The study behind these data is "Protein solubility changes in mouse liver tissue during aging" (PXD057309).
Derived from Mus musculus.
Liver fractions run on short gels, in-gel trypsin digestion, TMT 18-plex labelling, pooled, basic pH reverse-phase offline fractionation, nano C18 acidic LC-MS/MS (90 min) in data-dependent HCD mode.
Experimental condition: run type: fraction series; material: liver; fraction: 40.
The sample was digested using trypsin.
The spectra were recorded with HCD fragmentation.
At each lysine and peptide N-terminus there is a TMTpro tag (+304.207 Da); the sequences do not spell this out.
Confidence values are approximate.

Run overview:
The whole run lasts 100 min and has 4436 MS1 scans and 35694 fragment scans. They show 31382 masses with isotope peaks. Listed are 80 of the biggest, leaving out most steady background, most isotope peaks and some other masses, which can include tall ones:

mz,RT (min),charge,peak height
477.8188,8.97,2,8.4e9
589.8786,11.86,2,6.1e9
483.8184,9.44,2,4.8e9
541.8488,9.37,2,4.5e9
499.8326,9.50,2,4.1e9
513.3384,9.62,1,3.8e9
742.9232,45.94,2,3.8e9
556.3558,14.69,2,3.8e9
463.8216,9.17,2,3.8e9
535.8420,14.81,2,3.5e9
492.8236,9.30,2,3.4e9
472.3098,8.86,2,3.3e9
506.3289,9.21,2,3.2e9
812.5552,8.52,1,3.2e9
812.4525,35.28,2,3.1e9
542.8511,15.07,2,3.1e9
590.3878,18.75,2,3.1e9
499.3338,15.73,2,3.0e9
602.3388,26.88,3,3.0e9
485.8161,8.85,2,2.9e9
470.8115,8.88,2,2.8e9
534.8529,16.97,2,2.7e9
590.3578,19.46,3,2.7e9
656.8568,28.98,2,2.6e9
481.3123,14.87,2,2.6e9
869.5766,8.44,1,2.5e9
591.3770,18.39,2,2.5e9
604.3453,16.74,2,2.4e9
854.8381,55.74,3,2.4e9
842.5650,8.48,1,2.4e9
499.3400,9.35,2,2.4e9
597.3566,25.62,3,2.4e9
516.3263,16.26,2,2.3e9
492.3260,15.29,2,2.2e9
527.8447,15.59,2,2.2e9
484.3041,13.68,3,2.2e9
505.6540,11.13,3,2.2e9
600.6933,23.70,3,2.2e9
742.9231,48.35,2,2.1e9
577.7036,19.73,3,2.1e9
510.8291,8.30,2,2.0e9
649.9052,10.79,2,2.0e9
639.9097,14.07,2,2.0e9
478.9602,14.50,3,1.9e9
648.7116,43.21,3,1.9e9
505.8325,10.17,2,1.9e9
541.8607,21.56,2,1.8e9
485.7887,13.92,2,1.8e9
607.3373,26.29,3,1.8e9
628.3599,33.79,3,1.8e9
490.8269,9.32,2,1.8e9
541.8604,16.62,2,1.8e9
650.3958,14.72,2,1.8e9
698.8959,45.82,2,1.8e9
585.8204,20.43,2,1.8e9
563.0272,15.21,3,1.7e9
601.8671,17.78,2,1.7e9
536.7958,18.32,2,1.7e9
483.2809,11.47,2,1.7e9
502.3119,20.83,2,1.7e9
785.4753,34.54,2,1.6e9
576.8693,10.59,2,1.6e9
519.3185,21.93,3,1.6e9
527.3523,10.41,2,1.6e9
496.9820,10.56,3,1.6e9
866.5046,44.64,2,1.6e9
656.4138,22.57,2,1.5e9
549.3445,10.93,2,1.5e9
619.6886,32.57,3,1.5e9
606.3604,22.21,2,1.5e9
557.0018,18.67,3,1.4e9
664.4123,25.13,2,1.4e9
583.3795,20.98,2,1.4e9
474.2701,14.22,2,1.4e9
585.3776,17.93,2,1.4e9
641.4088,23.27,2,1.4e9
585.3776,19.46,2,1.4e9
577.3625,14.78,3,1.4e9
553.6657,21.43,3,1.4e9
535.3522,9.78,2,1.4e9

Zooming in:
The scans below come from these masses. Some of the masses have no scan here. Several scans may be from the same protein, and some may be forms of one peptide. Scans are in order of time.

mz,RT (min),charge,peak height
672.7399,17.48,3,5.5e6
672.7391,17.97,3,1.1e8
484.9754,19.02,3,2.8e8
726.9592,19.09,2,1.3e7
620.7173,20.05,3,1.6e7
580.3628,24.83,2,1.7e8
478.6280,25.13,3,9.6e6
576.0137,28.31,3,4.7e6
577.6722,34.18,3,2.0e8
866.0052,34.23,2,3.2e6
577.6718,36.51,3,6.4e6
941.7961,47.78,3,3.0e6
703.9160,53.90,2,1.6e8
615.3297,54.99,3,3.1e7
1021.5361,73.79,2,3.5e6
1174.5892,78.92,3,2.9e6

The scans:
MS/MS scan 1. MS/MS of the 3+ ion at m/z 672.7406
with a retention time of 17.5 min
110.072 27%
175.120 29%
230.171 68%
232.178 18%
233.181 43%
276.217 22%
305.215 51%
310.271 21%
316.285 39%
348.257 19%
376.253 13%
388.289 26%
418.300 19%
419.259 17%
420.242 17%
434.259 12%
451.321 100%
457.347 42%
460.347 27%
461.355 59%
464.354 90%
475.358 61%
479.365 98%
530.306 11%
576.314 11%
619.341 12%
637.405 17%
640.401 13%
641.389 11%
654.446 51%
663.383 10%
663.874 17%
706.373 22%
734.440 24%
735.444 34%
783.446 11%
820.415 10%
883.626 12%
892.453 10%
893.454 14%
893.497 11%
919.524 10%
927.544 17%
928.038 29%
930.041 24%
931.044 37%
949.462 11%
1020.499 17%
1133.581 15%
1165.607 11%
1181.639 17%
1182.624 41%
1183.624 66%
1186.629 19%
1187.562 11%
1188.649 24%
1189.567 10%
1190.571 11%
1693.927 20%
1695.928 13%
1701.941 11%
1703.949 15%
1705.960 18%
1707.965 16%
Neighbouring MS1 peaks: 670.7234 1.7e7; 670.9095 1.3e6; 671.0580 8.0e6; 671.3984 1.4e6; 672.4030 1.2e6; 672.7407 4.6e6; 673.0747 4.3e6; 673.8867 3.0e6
Suggested sequence: DSQEANLAKK
Confidence: fair
Source protein: Emopamil-binding protein-like (Ebpl, Q9D0P0), if the peptide is right
Annotation: {"451.321": "y(1)", "305.215": "whole tag", "420.242": "b(1)", "1133.581": "b(8)", "883.626": "y(2)", "949.462": "b(6)", "783.446": "b(9)++"}

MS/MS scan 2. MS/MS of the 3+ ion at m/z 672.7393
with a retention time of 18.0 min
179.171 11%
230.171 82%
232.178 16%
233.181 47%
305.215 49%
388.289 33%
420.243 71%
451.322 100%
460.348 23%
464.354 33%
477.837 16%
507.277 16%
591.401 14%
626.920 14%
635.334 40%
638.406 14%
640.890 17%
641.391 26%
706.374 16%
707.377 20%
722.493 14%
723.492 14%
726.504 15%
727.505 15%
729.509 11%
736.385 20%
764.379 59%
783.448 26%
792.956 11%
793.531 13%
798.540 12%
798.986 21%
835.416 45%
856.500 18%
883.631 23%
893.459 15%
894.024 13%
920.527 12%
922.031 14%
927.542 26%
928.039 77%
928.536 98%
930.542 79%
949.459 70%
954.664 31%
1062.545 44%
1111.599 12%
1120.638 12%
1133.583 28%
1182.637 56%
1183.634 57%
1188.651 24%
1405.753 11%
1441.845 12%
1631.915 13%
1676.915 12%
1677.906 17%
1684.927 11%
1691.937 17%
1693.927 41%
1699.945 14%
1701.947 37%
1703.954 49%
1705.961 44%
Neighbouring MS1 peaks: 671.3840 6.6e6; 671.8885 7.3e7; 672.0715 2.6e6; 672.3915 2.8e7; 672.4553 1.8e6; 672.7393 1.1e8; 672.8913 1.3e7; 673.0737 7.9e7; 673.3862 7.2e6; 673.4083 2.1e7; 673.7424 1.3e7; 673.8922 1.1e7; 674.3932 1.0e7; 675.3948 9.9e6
Suggested sequence: DSQEANLAKK
Confidence: firm
Source protein: Emopamil-binding protein-like (Ebpl, Q9D0P0)
Annotation: {"451.322": "y(1)", "420.243": "b(1)", "949.459": "b(6)", "764.379": "b(4)", "305.215": "whole tag", "835.416": "b(5)", "1062.545": "b(7)", "635.334": "b(3)", "954.664": "y(3)", "1133.583": "b(8)", "783.448": "b(9)++", "883.631": "y(2)", "798.986": "y(9)++", "736.385": "a(4)", "507.277": "b(2)", "477.837": "y(3)++", "591.401": "y(5)++", "626.920": "y(6)++"}

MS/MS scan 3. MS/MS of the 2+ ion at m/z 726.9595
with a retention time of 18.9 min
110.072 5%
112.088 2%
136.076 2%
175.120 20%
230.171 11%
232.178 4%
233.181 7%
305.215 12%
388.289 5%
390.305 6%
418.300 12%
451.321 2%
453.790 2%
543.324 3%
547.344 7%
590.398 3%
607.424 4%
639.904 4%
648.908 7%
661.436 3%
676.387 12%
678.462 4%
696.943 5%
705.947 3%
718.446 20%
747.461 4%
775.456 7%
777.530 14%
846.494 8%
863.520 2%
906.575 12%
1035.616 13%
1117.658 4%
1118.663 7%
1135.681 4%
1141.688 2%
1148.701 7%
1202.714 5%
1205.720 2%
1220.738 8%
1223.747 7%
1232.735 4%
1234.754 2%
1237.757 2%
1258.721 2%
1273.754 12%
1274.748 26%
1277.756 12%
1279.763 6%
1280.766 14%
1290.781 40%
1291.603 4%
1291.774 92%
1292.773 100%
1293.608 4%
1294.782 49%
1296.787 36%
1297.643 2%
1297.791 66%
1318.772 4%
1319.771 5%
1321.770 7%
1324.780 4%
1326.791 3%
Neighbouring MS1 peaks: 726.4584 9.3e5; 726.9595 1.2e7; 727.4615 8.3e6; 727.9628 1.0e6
Suggested sequence: LEEVAKR
Confidence: firm
Source protein: Cytochrome b5 type B (Cyb5b, Q9CQX2)
Annotation: {"175.120": "y(1)", "718.446": "parent-NH3++", "777.530": "y(4)", "1035.616": "y(6)", "676.387": "b(3)", "305.215": "whole tag", "906.575": "y(5)", "418.300": "b(1)", "846.494": "b(5)", "775.456": "b(4)", "547.344": "b(2)", "390.305": "a(1)", "678.462": "y(3)", "607.424": "y(2)", "747.461": "a(4)", "639.904": "b(6)++", "661.436": "y(3)-NH3", "590.398": "y(2)-NH3", "453.790": "y(5)++", "112.088": "R-NH3 immonium"}

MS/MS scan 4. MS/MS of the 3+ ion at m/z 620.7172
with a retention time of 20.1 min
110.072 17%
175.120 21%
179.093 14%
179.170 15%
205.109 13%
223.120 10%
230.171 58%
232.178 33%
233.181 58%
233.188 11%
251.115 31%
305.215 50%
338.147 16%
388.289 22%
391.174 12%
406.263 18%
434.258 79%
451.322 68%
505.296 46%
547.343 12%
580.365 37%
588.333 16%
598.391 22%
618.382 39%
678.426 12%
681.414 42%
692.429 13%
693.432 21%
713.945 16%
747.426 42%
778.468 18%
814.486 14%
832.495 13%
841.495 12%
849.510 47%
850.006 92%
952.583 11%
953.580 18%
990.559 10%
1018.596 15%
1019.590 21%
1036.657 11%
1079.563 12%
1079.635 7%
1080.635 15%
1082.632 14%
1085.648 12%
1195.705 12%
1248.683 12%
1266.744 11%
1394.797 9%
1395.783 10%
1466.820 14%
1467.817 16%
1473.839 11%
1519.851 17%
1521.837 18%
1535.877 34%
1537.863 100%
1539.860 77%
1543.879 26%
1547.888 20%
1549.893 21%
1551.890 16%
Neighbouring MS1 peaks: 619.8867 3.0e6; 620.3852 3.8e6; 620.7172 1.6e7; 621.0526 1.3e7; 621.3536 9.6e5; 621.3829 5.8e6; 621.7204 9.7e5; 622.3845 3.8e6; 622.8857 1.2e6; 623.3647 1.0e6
Suggested sequence: EALEKTEK
Confidence: firm
Source protein: Alpha-actinin-4 (Actn4, P57780)
Annotation: {"434.258": "b(1)", "451.322": "y(1)", "305.215": "whole tag", "505.296": "b(2)", "681.414": "y(3)", "747.426": "b(4)", "618.382": "b(3)", "580.365": "y(2)", "406.263": "a(1)", "713.945": "y(7)++", "678.426": "y(6)++"}

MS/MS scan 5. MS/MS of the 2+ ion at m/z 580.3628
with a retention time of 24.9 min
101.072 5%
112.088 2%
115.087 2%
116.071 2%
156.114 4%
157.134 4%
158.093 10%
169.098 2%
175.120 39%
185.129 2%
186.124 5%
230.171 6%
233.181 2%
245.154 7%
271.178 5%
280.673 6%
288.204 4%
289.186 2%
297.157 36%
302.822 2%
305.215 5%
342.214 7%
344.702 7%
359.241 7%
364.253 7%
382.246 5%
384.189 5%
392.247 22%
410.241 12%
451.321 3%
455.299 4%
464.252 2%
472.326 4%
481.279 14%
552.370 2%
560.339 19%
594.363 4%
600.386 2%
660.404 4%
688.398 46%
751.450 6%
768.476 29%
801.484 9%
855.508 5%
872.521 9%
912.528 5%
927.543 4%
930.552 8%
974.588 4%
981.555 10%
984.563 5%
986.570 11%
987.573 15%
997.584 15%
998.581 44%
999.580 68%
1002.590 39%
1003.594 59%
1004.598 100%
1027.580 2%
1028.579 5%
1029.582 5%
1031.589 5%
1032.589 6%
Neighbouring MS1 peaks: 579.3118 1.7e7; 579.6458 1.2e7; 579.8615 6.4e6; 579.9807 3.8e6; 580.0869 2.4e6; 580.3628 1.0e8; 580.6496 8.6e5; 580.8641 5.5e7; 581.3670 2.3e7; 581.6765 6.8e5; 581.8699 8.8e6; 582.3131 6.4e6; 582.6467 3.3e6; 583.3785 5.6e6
Suggested sequence: SPAQIALR
Confidence: firm
Source protein: Aldo-keto reductase family 1, member C19 (Akr1c19, G3X9Y6)
Annotation: {"688.398": "b(4)", "175.120": "y(1)", "297.157": "internal PAQ", "768.476": "y(7)", "392.247": "b(1)", "560.339": "b(3)", "481.279": "internal PAQIA", "410.241": "internal PAQI", "158.093": "y(1)-NH3", "872.521": "b(6)", "801.484": "b(5)", "342.214": "y(3)-NH3", "359.241": "y(3)", "364.253": "a(1)", "751.450": "y(7)-NH3", "271.178": "y(2)-NH3", "305.215": "whole tag", "101.072": "Q immonium", "594.363": "internal PAQIAL", "660.404": "a(4)", "455.299": "y(4)-NH3", "472.326": "y(4)", "288.204": "y(2)", "600.386": "y(5)", "112.088": "R-NH3 immonium"}

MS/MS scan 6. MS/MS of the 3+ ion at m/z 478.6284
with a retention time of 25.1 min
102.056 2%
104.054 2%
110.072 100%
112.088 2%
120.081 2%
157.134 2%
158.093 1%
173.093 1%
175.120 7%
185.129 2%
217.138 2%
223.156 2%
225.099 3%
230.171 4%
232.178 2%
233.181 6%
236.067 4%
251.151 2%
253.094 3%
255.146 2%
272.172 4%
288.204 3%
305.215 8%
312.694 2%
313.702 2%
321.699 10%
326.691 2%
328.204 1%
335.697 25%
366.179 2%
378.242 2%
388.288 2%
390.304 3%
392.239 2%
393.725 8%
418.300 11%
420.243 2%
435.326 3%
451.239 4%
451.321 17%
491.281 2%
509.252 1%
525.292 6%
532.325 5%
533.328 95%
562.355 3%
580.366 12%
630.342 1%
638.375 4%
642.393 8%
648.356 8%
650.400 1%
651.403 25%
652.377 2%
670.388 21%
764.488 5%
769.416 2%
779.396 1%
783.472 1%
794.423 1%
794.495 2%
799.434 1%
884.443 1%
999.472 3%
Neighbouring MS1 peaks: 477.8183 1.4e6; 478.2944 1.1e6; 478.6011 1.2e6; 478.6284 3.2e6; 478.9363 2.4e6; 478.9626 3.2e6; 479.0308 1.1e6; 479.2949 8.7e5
Suggested sequence: LDHLAEK
Confidence: firm
Source protein: Alpha-actinin-4 (Actn4, P57780) (or a close relative)
Annotation: {"110.072": "H immonium", "533.328": "b(2)", "651.403": "y(3)", "335.697": "b(3)++", "670.388": "b(3)", "451.321": "y(1)", "580.366": "y(2)", "418.300": "b(1)", "305.215": "whole tag", "642.393": "a(3)", "764.488": "y(4)", "253.094": "internal DH", "390.304": "a(1)", "225.099": "internal DH-CO", "562.355": "y(2)-H2O", "652.377": "b(3)-H2O", "157.134": "internal LA-CO", "326.691": "b(3)-H2O++", "251.151": "internal HL", "392.239": "b(4)++", "223.156": "internal HL-CO", "185.129": "internal LA", "102.056": "E immonium", "366.179": "internal DHL", "783.472": "b(4)"}

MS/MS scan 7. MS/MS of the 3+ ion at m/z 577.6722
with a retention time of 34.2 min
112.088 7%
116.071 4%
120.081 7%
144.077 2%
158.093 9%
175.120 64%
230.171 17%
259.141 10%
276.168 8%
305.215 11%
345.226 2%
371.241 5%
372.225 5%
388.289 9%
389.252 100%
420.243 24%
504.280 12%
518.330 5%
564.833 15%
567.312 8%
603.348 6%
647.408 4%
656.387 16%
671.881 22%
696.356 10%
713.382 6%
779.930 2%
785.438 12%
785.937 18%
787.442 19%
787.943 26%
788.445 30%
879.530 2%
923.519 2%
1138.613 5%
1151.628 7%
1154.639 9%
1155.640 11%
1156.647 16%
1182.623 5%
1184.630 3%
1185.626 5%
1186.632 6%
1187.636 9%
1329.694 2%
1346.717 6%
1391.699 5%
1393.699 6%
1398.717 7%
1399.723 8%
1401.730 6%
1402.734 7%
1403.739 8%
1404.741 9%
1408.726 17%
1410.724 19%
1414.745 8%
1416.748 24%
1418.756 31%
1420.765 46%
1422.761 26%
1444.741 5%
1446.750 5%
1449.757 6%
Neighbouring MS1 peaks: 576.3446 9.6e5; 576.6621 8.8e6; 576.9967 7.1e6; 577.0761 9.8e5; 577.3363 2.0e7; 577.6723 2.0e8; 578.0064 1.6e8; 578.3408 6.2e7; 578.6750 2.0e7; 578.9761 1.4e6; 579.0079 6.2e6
Suggested sequence: DFEKVDLTR
Confidence: firm
Source protein: Ketohexokinase (Khk, P97328)
Annotation: {"389.252": "y(3)", "175.120": "y(1)", "420.243": "b(1)", "671.881": "b(6)++", "656.387": "y(8)++", "564.833": "b(4)++", "504.280": "y(4)", "305.215": "whole tag", "259.141": "y(2)-NH3", "696.356": "b(3)", "158.093": "y(1)-NH3", "567.312": "b(2)", "276.168": "y(2)", "112.088": "R-NH3 immonium", "120.081": "F immonium", "603.348": "y(5)", "372.225": "y(3)-NH3", "371.241": "y(3)-H2O", "518.330": "y(6)++", "647.408": "internal KVD"}

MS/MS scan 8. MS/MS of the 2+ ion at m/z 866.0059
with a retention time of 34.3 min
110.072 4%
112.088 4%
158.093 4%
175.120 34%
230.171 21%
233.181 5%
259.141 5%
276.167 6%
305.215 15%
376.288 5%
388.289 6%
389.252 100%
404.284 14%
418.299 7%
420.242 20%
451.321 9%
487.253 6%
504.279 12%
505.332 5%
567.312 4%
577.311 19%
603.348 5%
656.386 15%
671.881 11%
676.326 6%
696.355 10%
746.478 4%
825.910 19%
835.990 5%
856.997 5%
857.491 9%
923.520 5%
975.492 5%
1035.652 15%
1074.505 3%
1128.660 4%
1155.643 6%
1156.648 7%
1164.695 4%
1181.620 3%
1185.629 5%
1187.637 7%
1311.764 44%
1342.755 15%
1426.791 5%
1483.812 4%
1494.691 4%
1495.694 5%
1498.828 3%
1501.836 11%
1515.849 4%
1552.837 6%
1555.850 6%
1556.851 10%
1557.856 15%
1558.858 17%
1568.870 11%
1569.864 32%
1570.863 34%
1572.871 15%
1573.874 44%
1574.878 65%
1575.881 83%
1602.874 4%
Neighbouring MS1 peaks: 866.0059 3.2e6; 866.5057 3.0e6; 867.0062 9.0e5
The same neutral mass as scan 7, at another charge and at about the same time. Recurring here: scan 7's b(3), b(6)++, y(1), y(2), y(3), y(4), y(5) and y(8)++.
Suggested sequence: DFEKVDLTR
Confidence: firm
Source protein: Ketohexokinase (Khk, P97328)
Annotation: {"389.252": "y(3)", "1311.764": "y(8)", "175.120": "y(1)", "420.242": "b(1)", "1035.652": "y(6)", "305.215": "whole tag", "1342.755": "b(6)", "656.386": "y(8)++", "504.279": "y(4)", "671.881": "b(6)++", "696.355": "b(3)", "857.491": "parent-NH3++", "276.167": "y(2)", "487.253": "y(4)-NH3", "603.348": "y(5)", "259.141": "y(2)-NH3", "856.997": "parent-H2O++", "1128.660": "b(4)", "567.312": "b(2)", "158.093": "y(1)-NH3", "112.088": "R-NH3 immonium", "1164.695": "y(7)"}

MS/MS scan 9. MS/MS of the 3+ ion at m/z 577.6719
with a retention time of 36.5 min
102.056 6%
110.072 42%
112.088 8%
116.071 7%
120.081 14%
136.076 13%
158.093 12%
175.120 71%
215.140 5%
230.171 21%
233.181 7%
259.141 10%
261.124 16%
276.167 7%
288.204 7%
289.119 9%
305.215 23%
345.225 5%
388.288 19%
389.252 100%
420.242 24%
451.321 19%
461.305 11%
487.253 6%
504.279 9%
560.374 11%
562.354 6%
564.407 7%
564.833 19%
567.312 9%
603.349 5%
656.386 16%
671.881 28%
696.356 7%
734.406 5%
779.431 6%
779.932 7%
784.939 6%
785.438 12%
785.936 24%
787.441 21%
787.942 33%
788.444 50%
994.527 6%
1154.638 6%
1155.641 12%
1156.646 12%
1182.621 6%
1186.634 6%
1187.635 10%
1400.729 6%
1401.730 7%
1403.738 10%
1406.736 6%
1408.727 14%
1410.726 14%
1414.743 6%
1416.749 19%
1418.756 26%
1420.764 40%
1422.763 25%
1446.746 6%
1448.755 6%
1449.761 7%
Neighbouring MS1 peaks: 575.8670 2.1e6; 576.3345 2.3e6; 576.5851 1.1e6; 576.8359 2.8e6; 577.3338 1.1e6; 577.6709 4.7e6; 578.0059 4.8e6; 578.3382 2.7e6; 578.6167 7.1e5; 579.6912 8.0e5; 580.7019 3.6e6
Same precursor as scan 7, but 2 min later. Shared peaks include that scan's b(4)++, b(6)++, y(1), y(2), y(3), y(4), y(5) and y(8)++.
Suggested sequence: DFEKVDLTR
Confidence: firm
Source protein: Ketohexokinase (Khk, P97328)
Annotation: {"389.252": "y(3)", "175.120": "y(1)", "671.881": "b(6)++", "420.242": "b(1)", "305.215": "whole tag", "564.833": "b(4)++", "656.386": "y(8)++", "120.081": "F immonium", "158.093": "y(1)-NH3", "259.141": "y(2)-NH3", "504.279": "y(4)", "567.312": "b(2)", "112.088": "R-NH3 immonium", "696.356": "b(3)", "276.167": "y(2)", "102.056": "E immonium", "487.253": "y(4)-NH3", "603.349": "y(5)"}

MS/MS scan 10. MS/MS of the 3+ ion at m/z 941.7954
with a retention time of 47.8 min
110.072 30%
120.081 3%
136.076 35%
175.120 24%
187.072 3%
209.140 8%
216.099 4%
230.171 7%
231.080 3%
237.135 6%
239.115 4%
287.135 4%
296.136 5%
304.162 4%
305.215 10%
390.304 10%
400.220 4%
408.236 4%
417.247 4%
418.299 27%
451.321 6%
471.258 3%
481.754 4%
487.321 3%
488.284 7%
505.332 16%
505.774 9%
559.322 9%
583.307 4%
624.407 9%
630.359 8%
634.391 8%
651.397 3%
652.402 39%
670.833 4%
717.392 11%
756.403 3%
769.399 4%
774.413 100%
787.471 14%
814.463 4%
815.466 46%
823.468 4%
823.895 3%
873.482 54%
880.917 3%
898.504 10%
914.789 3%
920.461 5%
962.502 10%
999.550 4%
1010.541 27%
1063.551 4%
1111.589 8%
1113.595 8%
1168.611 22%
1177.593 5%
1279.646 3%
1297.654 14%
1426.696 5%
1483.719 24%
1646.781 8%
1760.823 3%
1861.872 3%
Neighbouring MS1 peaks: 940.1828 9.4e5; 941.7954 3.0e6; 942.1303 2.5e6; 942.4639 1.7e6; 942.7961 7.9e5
Suggested sequence: ISFYM(+15.99)TNYGEEGTHVGSAAALER
Confidence: firm
Source protein: 2-oxoisovalerate dehydrogenase subunit alpha, mitochondrial (Bckdha, P50136)
Annotation: {"774.413": "y(8)", "873.482": "y(9)", "815.466": "b(4)", "652.402": "b(3)", "136.076": "Y immonium", "110.072": "H immonium", "418.299": "b(1)", "1010.541": "y(10)", "175.120": "y(1)", "1483.719": "y(15)", "1168.611": "y(12)", "505.332": "b(2)", "787.471": "a(4)", "1297.654": "y(13)", "717.392": "y(7)", "390.304": "a(1)", "898.504": "b(5)-CH4SO", "962.502": "b(5)", "305.215": "whole tag", "624.407": "a(3)", "505.774": "y(10)++", "559.322": "y(5)", "630.359": "y(6)", "634.391": "b(3)-H2O", "209.140": "internal HV-CO", "1646.781": "y(16)", "1113.595": "b(7)-CH4SO", "1111.589": "y(11)", "488.284": "y(4)", "237.135": "internal HV", "296.136": "internal GTH", "920.461": "parent-CH4SO+++", "1177.593": "b(7)", "1426.696": "y(14)", "216.099": "internal TN", "287.135": "y(2)-NH3", "417.247": "y(3)", "1063.551": "b(6)", "999.550": "b(6)-CH4SO", "304.162": "y(2)", "400.220": "y(3)-NH3", "239.115": "internal TH", "1279.646": "y(13)-H2O", "756.403": "y(8)-H2O", "1861.872": "y(18)", "823.895": "y(16)++", "1760.823": "y(17)", "487.321": "b(2)-H2O", "120.081": "F immonium", "187.072": "internal GE", "880.917": "y(17)++", "471.258": "y(4)-NH3"}

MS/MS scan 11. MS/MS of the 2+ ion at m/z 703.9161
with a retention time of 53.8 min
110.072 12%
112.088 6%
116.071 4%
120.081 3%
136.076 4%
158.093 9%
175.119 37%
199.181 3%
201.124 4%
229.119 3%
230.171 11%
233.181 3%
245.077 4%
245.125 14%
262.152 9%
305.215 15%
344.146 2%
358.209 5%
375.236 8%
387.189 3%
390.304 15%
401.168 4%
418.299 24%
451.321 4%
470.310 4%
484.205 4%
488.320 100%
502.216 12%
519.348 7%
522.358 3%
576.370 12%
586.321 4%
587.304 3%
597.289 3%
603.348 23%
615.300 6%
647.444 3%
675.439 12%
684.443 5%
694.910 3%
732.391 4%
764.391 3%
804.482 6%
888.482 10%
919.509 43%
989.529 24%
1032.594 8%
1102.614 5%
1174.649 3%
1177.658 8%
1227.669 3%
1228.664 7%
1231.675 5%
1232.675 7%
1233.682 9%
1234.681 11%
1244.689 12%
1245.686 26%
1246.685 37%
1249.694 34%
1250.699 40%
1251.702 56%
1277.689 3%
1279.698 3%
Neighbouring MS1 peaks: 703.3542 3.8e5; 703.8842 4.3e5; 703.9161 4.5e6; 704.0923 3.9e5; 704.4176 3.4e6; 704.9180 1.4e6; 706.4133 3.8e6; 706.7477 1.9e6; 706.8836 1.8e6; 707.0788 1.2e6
Suggested sequence: ITGVEDIISR
Confidence: firm
Source protein: Complement component C8 alpha chain (C8a, Q8K182)
Annotation: {"488.320": "y(4)", "919.509": "b(6)", "175.119": "y(1)", "418.299": "b(1)", "989.529": "y(9)", "603.348": "y(5)", "390.304": "a(1)", "305.215": "whole tag", "245.125": "y(2)-NH3", "675.439": "b(4)", "576.370": "b(3)", "888.482": "y(8)", "158.093": "y(1)-NH3", "262.152": "y(2)", "1032.594": "b(7)", "375.236": "y(3)", "519.348": "b(2)", "112.088": "R-NH3 immonium", "804.482": "b(5)", "358.209": "y(3)-NH3", "470.310": "y(4)-H2O", "732.391": "y(6)", "245.077": "internal ED", "586.321": "y(5)-NH3", "201.124": "internal IS", "401.168": "internal GVED", "229.119": "internal VE", "647.444": "a(4)", "694.910": "parent-H2O++", "387.189": "internal TGVE", "344.146": "internal VED"}

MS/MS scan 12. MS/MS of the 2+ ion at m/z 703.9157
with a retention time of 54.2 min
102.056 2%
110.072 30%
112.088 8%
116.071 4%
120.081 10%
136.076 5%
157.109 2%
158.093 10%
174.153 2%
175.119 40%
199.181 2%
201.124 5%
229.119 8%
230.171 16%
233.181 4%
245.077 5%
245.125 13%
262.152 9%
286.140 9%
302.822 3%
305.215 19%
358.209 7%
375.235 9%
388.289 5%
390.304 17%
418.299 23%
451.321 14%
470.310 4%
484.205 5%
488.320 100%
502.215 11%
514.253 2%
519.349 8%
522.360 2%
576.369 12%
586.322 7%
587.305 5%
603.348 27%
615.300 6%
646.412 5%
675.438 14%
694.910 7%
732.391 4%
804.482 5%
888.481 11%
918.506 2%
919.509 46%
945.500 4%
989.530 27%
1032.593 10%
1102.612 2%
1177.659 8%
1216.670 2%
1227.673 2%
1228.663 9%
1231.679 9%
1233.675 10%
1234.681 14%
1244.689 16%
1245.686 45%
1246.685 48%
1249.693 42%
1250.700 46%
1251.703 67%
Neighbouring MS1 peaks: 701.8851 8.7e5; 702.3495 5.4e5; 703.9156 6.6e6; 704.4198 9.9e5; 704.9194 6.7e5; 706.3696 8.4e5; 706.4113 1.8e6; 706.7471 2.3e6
Same precursor as scan 11 and at about the same time. Shared peaks include scan 11's y(1), y(2), y(3), y(4), y(5), y(6), y(8) and y(9).
Suggested sequence: ITGVEDIISR
Confidence: firm
Source protein: Complement component C8 alpha chain (C8a, Q8K182)
Annotation: {"488.320": "y(4)", "919.509": "b(6)", "175.119": "y(1)", "603.348": "y(5)", "989.530": "y(9)", "418.299": "b(1)", "305.215": "whole tag", "390.304": "a(1)", "675.438": "b(4)", "245.125": "y(2)-NH3", "576.369": "b(3)", "888.481": "y(8)", "1032.593": "b(7)", "158.093": "y(1)-NH3", "262.152": "y(2)", "375.235": "y(3)", "286.140": "internal GVE", "229.119": "internal VE", "519.349": "b(2)", "112.088": "R-NH3 immonium", "694.910": "parent-H2O++", "358.209": "y(3)-NH3", "586.322": "y(5)-NH3", "201.124": "internal IS", "804.482": "b(5)", "245.077": "internal ED", "470.310": "y(4)-H2O", "732.391": "y(6)", "102.056": "E immonium", "157.109": "y(1)-H2O"}

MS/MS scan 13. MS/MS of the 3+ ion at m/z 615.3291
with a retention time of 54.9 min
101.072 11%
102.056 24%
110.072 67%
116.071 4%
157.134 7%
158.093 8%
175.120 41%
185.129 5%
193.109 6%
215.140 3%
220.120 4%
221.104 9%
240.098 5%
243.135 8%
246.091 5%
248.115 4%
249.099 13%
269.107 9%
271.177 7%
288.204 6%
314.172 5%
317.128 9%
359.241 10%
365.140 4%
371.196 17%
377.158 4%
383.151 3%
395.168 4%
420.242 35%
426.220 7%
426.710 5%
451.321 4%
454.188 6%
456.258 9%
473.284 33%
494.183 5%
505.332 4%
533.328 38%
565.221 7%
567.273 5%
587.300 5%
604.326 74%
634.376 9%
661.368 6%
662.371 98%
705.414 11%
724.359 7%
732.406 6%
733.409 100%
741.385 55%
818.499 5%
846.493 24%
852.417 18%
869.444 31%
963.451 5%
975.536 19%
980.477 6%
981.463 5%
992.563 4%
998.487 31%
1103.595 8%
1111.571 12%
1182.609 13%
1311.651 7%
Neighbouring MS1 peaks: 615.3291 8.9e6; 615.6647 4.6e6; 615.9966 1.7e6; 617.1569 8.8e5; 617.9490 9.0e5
Suggested sequence: DLEALEQHMNALR
Confidence: firm
Source protein: Apolipoprotein L 9b (Apol9b, Q8C7I4)
Annotation: {"733.409": "b(4)", "662.371": "b(3)", "604.326": "y(5)", "110.072": "H immonium", "741.385": "y(6)", "175.120": "y(1)", "533.328": "b(2)", "420.242": "b(1)", "473.284": "y(4)", "869.444": "y(7)", "998.487": "y(8)", "102.056": "E immonium", "846.493": "b(5)", "975.536": "b(6)", "852.417": "y(7)-NH3", "371.196": "y(6)++", "1182.609": "y(10)", "1111.571": "y(9)", "705.414": "a(4)", "101.072": "Q immonium", "359.241": "y(3)", "456.258": "y(4)-NH3", "269.107": "internal HM", "317.128": "internal MNA", "634.376": "a(3)", "243.135": "internal LE", "158.093": "y(1)-NH3", "1103.595": "b(7)", "724.359": "y(6)-NH3", "271.177": "y(2)-NH3", "157.134": "internal AL-CO", "1311.651": "y(11)", "454.188": "internal HMNA", "980.477": "y(8)-H2O", "288.204": "y(2)", "426.710": "y(7)-NH3++", "981.463": "y(8)-NH3", "246.091": "internal MN", "587.300": "y(5)-NH3", "818.499": "a(5)", "185.129": "internal AL", "314.172": "internal LEA", "377.158": "internal EQH-H2O", "395.168": "internal EQH", "505.332": "a(2)", "215.140": "internal LE-CO", "383.151": "internal HMN"}

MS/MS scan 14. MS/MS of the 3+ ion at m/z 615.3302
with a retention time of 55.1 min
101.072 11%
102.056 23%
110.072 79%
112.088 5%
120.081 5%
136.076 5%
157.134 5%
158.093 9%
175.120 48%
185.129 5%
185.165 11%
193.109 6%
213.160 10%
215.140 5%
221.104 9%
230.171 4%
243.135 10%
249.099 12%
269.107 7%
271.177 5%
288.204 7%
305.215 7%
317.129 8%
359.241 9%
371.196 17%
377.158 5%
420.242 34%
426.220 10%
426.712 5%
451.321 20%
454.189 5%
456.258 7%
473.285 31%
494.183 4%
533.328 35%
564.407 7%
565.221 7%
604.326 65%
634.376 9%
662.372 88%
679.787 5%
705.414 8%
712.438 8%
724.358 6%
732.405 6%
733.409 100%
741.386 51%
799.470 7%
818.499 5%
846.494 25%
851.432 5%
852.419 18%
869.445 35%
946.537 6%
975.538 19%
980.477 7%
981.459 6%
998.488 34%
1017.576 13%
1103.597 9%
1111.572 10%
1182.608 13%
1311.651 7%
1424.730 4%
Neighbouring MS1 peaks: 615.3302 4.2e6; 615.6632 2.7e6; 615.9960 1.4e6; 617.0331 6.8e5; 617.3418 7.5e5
Same precursor as scan 13 and at about the same time. Recurring here: that scan's y(5), y(6), y(6)++, y(7), y(8), y(9), y(10) and y(11).
Suggested sequence: DLEALEQHMNALR
Confidence: firm
Source protein: Apolipoprotein L 9b (Apol9b, Q8C7I4)
Annotation: {"733.409": "b(4)", "662.372": "b(3)", "110.072": "H immonium", "604.326": "y(5)", "741.386": "y(6)", "175.120": "y(1)", "533.328": "b(2)", "869.445": "y(7)", "420.242": "b(1)", "998.488": "y(8)", "473.285": "y(4)", "846.494": "b(5)", "102.056": "E immonium", "975.538": "b(6)", "852.419": "y(7)-NH3", "371.196": "y(6)++", "1182.608": "y(10)", "101.072": "Q immonium", "1111.572": "y(9)", "243.135": "internal LE", "634.376": "a(3)", "158.093": "y(1)-NH3", "1103.597": "b(7)", "359.241": "y(3)", "705.414": "a(4)", "317.129": "internal MNA", "269.107": "internal HM", "980.477": "y(8)-H2O", "305.215": "whole tag", "456.258": "y(4)-NH3", "1311.651": "y(11)", "288.204": "y(2)", "724.358": "y(6)-NH3", "981.459": "y(8)-NH3", "112.088": "R-NH3 immonium", "454.189": "internal HMNA", "271.177": "y(2)-NH3", "157.134": "internal AL-CO", "185.129": "internal AL", "215.140": "internal LE-CO", "426.712": "y(7)-NH3++", "818.499": "a(5)", "1424.730": "y(12)"}

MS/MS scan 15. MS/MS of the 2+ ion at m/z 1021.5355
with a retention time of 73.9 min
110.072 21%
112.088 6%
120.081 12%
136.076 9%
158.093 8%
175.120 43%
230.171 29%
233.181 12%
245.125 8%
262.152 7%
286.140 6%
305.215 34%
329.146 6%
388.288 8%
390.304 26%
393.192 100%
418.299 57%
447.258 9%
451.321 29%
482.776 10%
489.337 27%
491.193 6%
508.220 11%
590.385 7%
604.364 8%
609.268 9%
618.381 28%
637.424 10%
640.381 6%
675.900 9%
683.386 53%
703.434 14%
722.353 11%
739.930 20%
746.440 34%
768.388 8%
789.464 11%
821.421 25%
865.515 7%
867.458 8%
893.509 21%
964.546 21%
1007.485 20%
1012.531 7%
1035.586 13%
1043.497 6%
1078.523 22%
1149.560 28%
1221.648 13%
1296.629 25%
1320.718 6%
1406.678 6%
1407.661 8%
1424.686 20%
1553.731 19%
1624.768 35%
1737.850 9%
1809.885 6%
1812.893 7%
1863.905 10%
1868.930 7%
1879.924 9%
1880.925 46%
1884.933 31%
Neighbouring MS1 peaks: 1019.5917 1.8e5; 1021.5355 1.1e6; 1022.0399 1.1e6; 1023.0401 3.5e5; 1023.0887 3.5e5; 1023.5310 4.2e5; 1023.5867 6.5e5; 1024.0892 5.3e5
Suggested sequence: LAEQFAAGEVLTDMSR
Confidence: firm
Source protein: Serine/threonine-protein kinase VRK1 (Vrk1, Q80X41)
Annotation: {"393.192": "y(3)", "418.299": "b(1)", "175.120": "y(1)", "1624.768": "y(15)", "746.440": "b(4)", "305.215": "whole tag", "1149.560": "y(11)", "618.381": "b(3)", "489.337": "b(2)", "390.304": "a(1)", "821.421": "y(7)", "1296.629": "y(12)", "1078.523": "y(10)", "893.509": "b(5)", "964.546": "b(6)", "1424.686": "y(13)", "1007.485": "y(9)", "1553.731": "y(14)", "1221.648": "b(9)", "1035.586": "b(7)", "120.081": "F immonium", "508.220": "y(4)", "722.353": "y(6)", "609.268": "y(5)", "245.125": "y(2)-NH3", "1407.661": "y(13)-NH3", "158.093": "y(1)-NH3", "590.385": "a(3)", "262.152": "y(2)", "865.515": "a(5)", "1012.531": "parent-H2O++", "1406.678": "y(13)-H2O", "112.088": "R-NH3 immonium", "491.193": "y(4)-NH3", "329.146": "internal AEQ", "1320.718": "b(10)", "286.140": "internal GEV"}

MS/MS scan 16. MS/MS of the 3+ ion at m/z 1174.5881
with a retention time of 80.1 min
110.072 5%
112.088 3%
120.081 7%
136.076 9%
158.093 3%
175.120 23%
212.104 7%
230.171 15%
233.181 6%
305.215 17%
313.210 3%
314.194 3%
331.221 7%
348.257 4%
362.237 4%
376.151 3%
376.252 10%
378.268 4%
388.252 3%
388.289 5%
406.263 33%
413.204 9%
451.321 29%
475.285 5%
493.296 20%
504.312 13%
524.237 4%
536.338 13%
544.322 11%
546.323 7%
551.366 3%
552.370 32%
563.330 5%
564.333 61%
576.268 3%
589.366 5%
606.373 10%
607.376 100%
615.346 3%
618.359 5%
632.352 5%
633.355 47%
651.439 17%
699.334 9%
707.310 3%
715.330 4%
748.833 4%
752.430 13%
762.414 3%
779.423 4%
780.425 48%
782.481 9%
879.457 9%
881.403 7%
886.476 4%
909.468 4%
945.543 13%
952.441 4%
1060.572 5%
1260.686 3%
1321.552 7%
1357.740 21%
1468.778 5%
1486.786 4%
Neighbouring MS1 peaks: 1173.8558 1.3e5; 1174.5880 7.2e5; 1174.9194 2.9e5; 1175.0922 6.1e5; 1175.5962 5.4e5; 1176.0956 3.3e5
Suggested sequence: MNESDAWFEEKQQQFENLDQQLR
Confidence: tentative
Other possibilities: AHTPTPGIYMGRPTHSGGGGGGGGGGGGGGGGGGRRR [speculative]
Source protein: Sorting nexin-2 (Snx2, Q9CWK8), if the peptide is right
Annotation for the leading candidate: {"175.120": "y(1)", "305.215": "whole tag", "544.322": "y(4)", "120.081": "F immonium", "881.403": "b(5)", "886.476": "y(7)", "952.441": "b(6)", "112.088": "R-NH3 immonium", "158.093": "y(1)-NH3"}

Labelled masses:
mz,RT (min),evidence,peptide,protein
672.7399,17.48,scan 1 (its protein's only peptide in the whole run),DSQEANLAKK (uncertain),"Ebpl, if the peptide is right (rests on one peptide)"
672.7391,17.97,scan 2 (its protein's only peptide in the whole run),DSQEANLAKK,Ebpl (rests on one peptide)
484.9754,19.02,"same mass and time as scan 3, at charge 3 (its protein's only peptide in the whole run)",LEEVAKR,Cyb5b (rests on one peptide)
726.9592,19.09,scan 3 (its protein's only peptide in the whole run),LEEVAKR,Cyb5b (rests on one peptide)
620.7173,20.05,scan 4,EALEKTEK,Actn4
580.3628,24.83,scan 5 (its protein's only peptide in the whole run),SPAQIALR,Akr1c19 (rests on one peptide)
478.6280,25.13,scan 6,LDHLAEK,Actn4 (or a close relative)
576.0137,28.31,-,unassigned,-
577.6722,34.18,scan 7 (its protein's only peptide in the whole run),DFEKVDLTR,Khk (rests on one peptide)
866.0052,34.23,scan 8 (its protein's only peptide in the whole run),DFEKVDLTR,Khk (rests on one peptide)
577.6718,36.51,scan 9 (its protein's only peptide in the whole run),DFEKVDLTR,Khk (rests on one peptide)
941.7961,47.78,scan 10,ISFYM(+15.99)TNYGEEGTHVGSAAALER,Bckdha
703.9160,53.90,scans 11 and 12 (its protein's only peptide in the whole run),ITGVEDIISR,C8a (rests on one peptide)
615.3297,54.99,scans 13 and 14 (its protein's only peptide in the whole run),DLEALEQHMNALR,Apol9b (rests on one peptide)
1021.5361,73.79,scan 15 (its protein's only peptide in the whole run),LAEQFAAGEVLTDMSR,Vrk1 (rests on one peptide)
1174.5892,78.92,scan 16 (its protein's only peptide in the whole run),MNESDAWFEEKQQQFENLDQQLR (uncertain),"Snx2, if the peptide is right (rests on one peptide)"

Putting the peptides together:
- Scans 4 and 6: 2 peptides of Alpha-actinin-4 (Actn4, P57780). These scans cover residues 412-418 and 515-522 of its 912 residues. 1 of the peptides could also come from a close relative.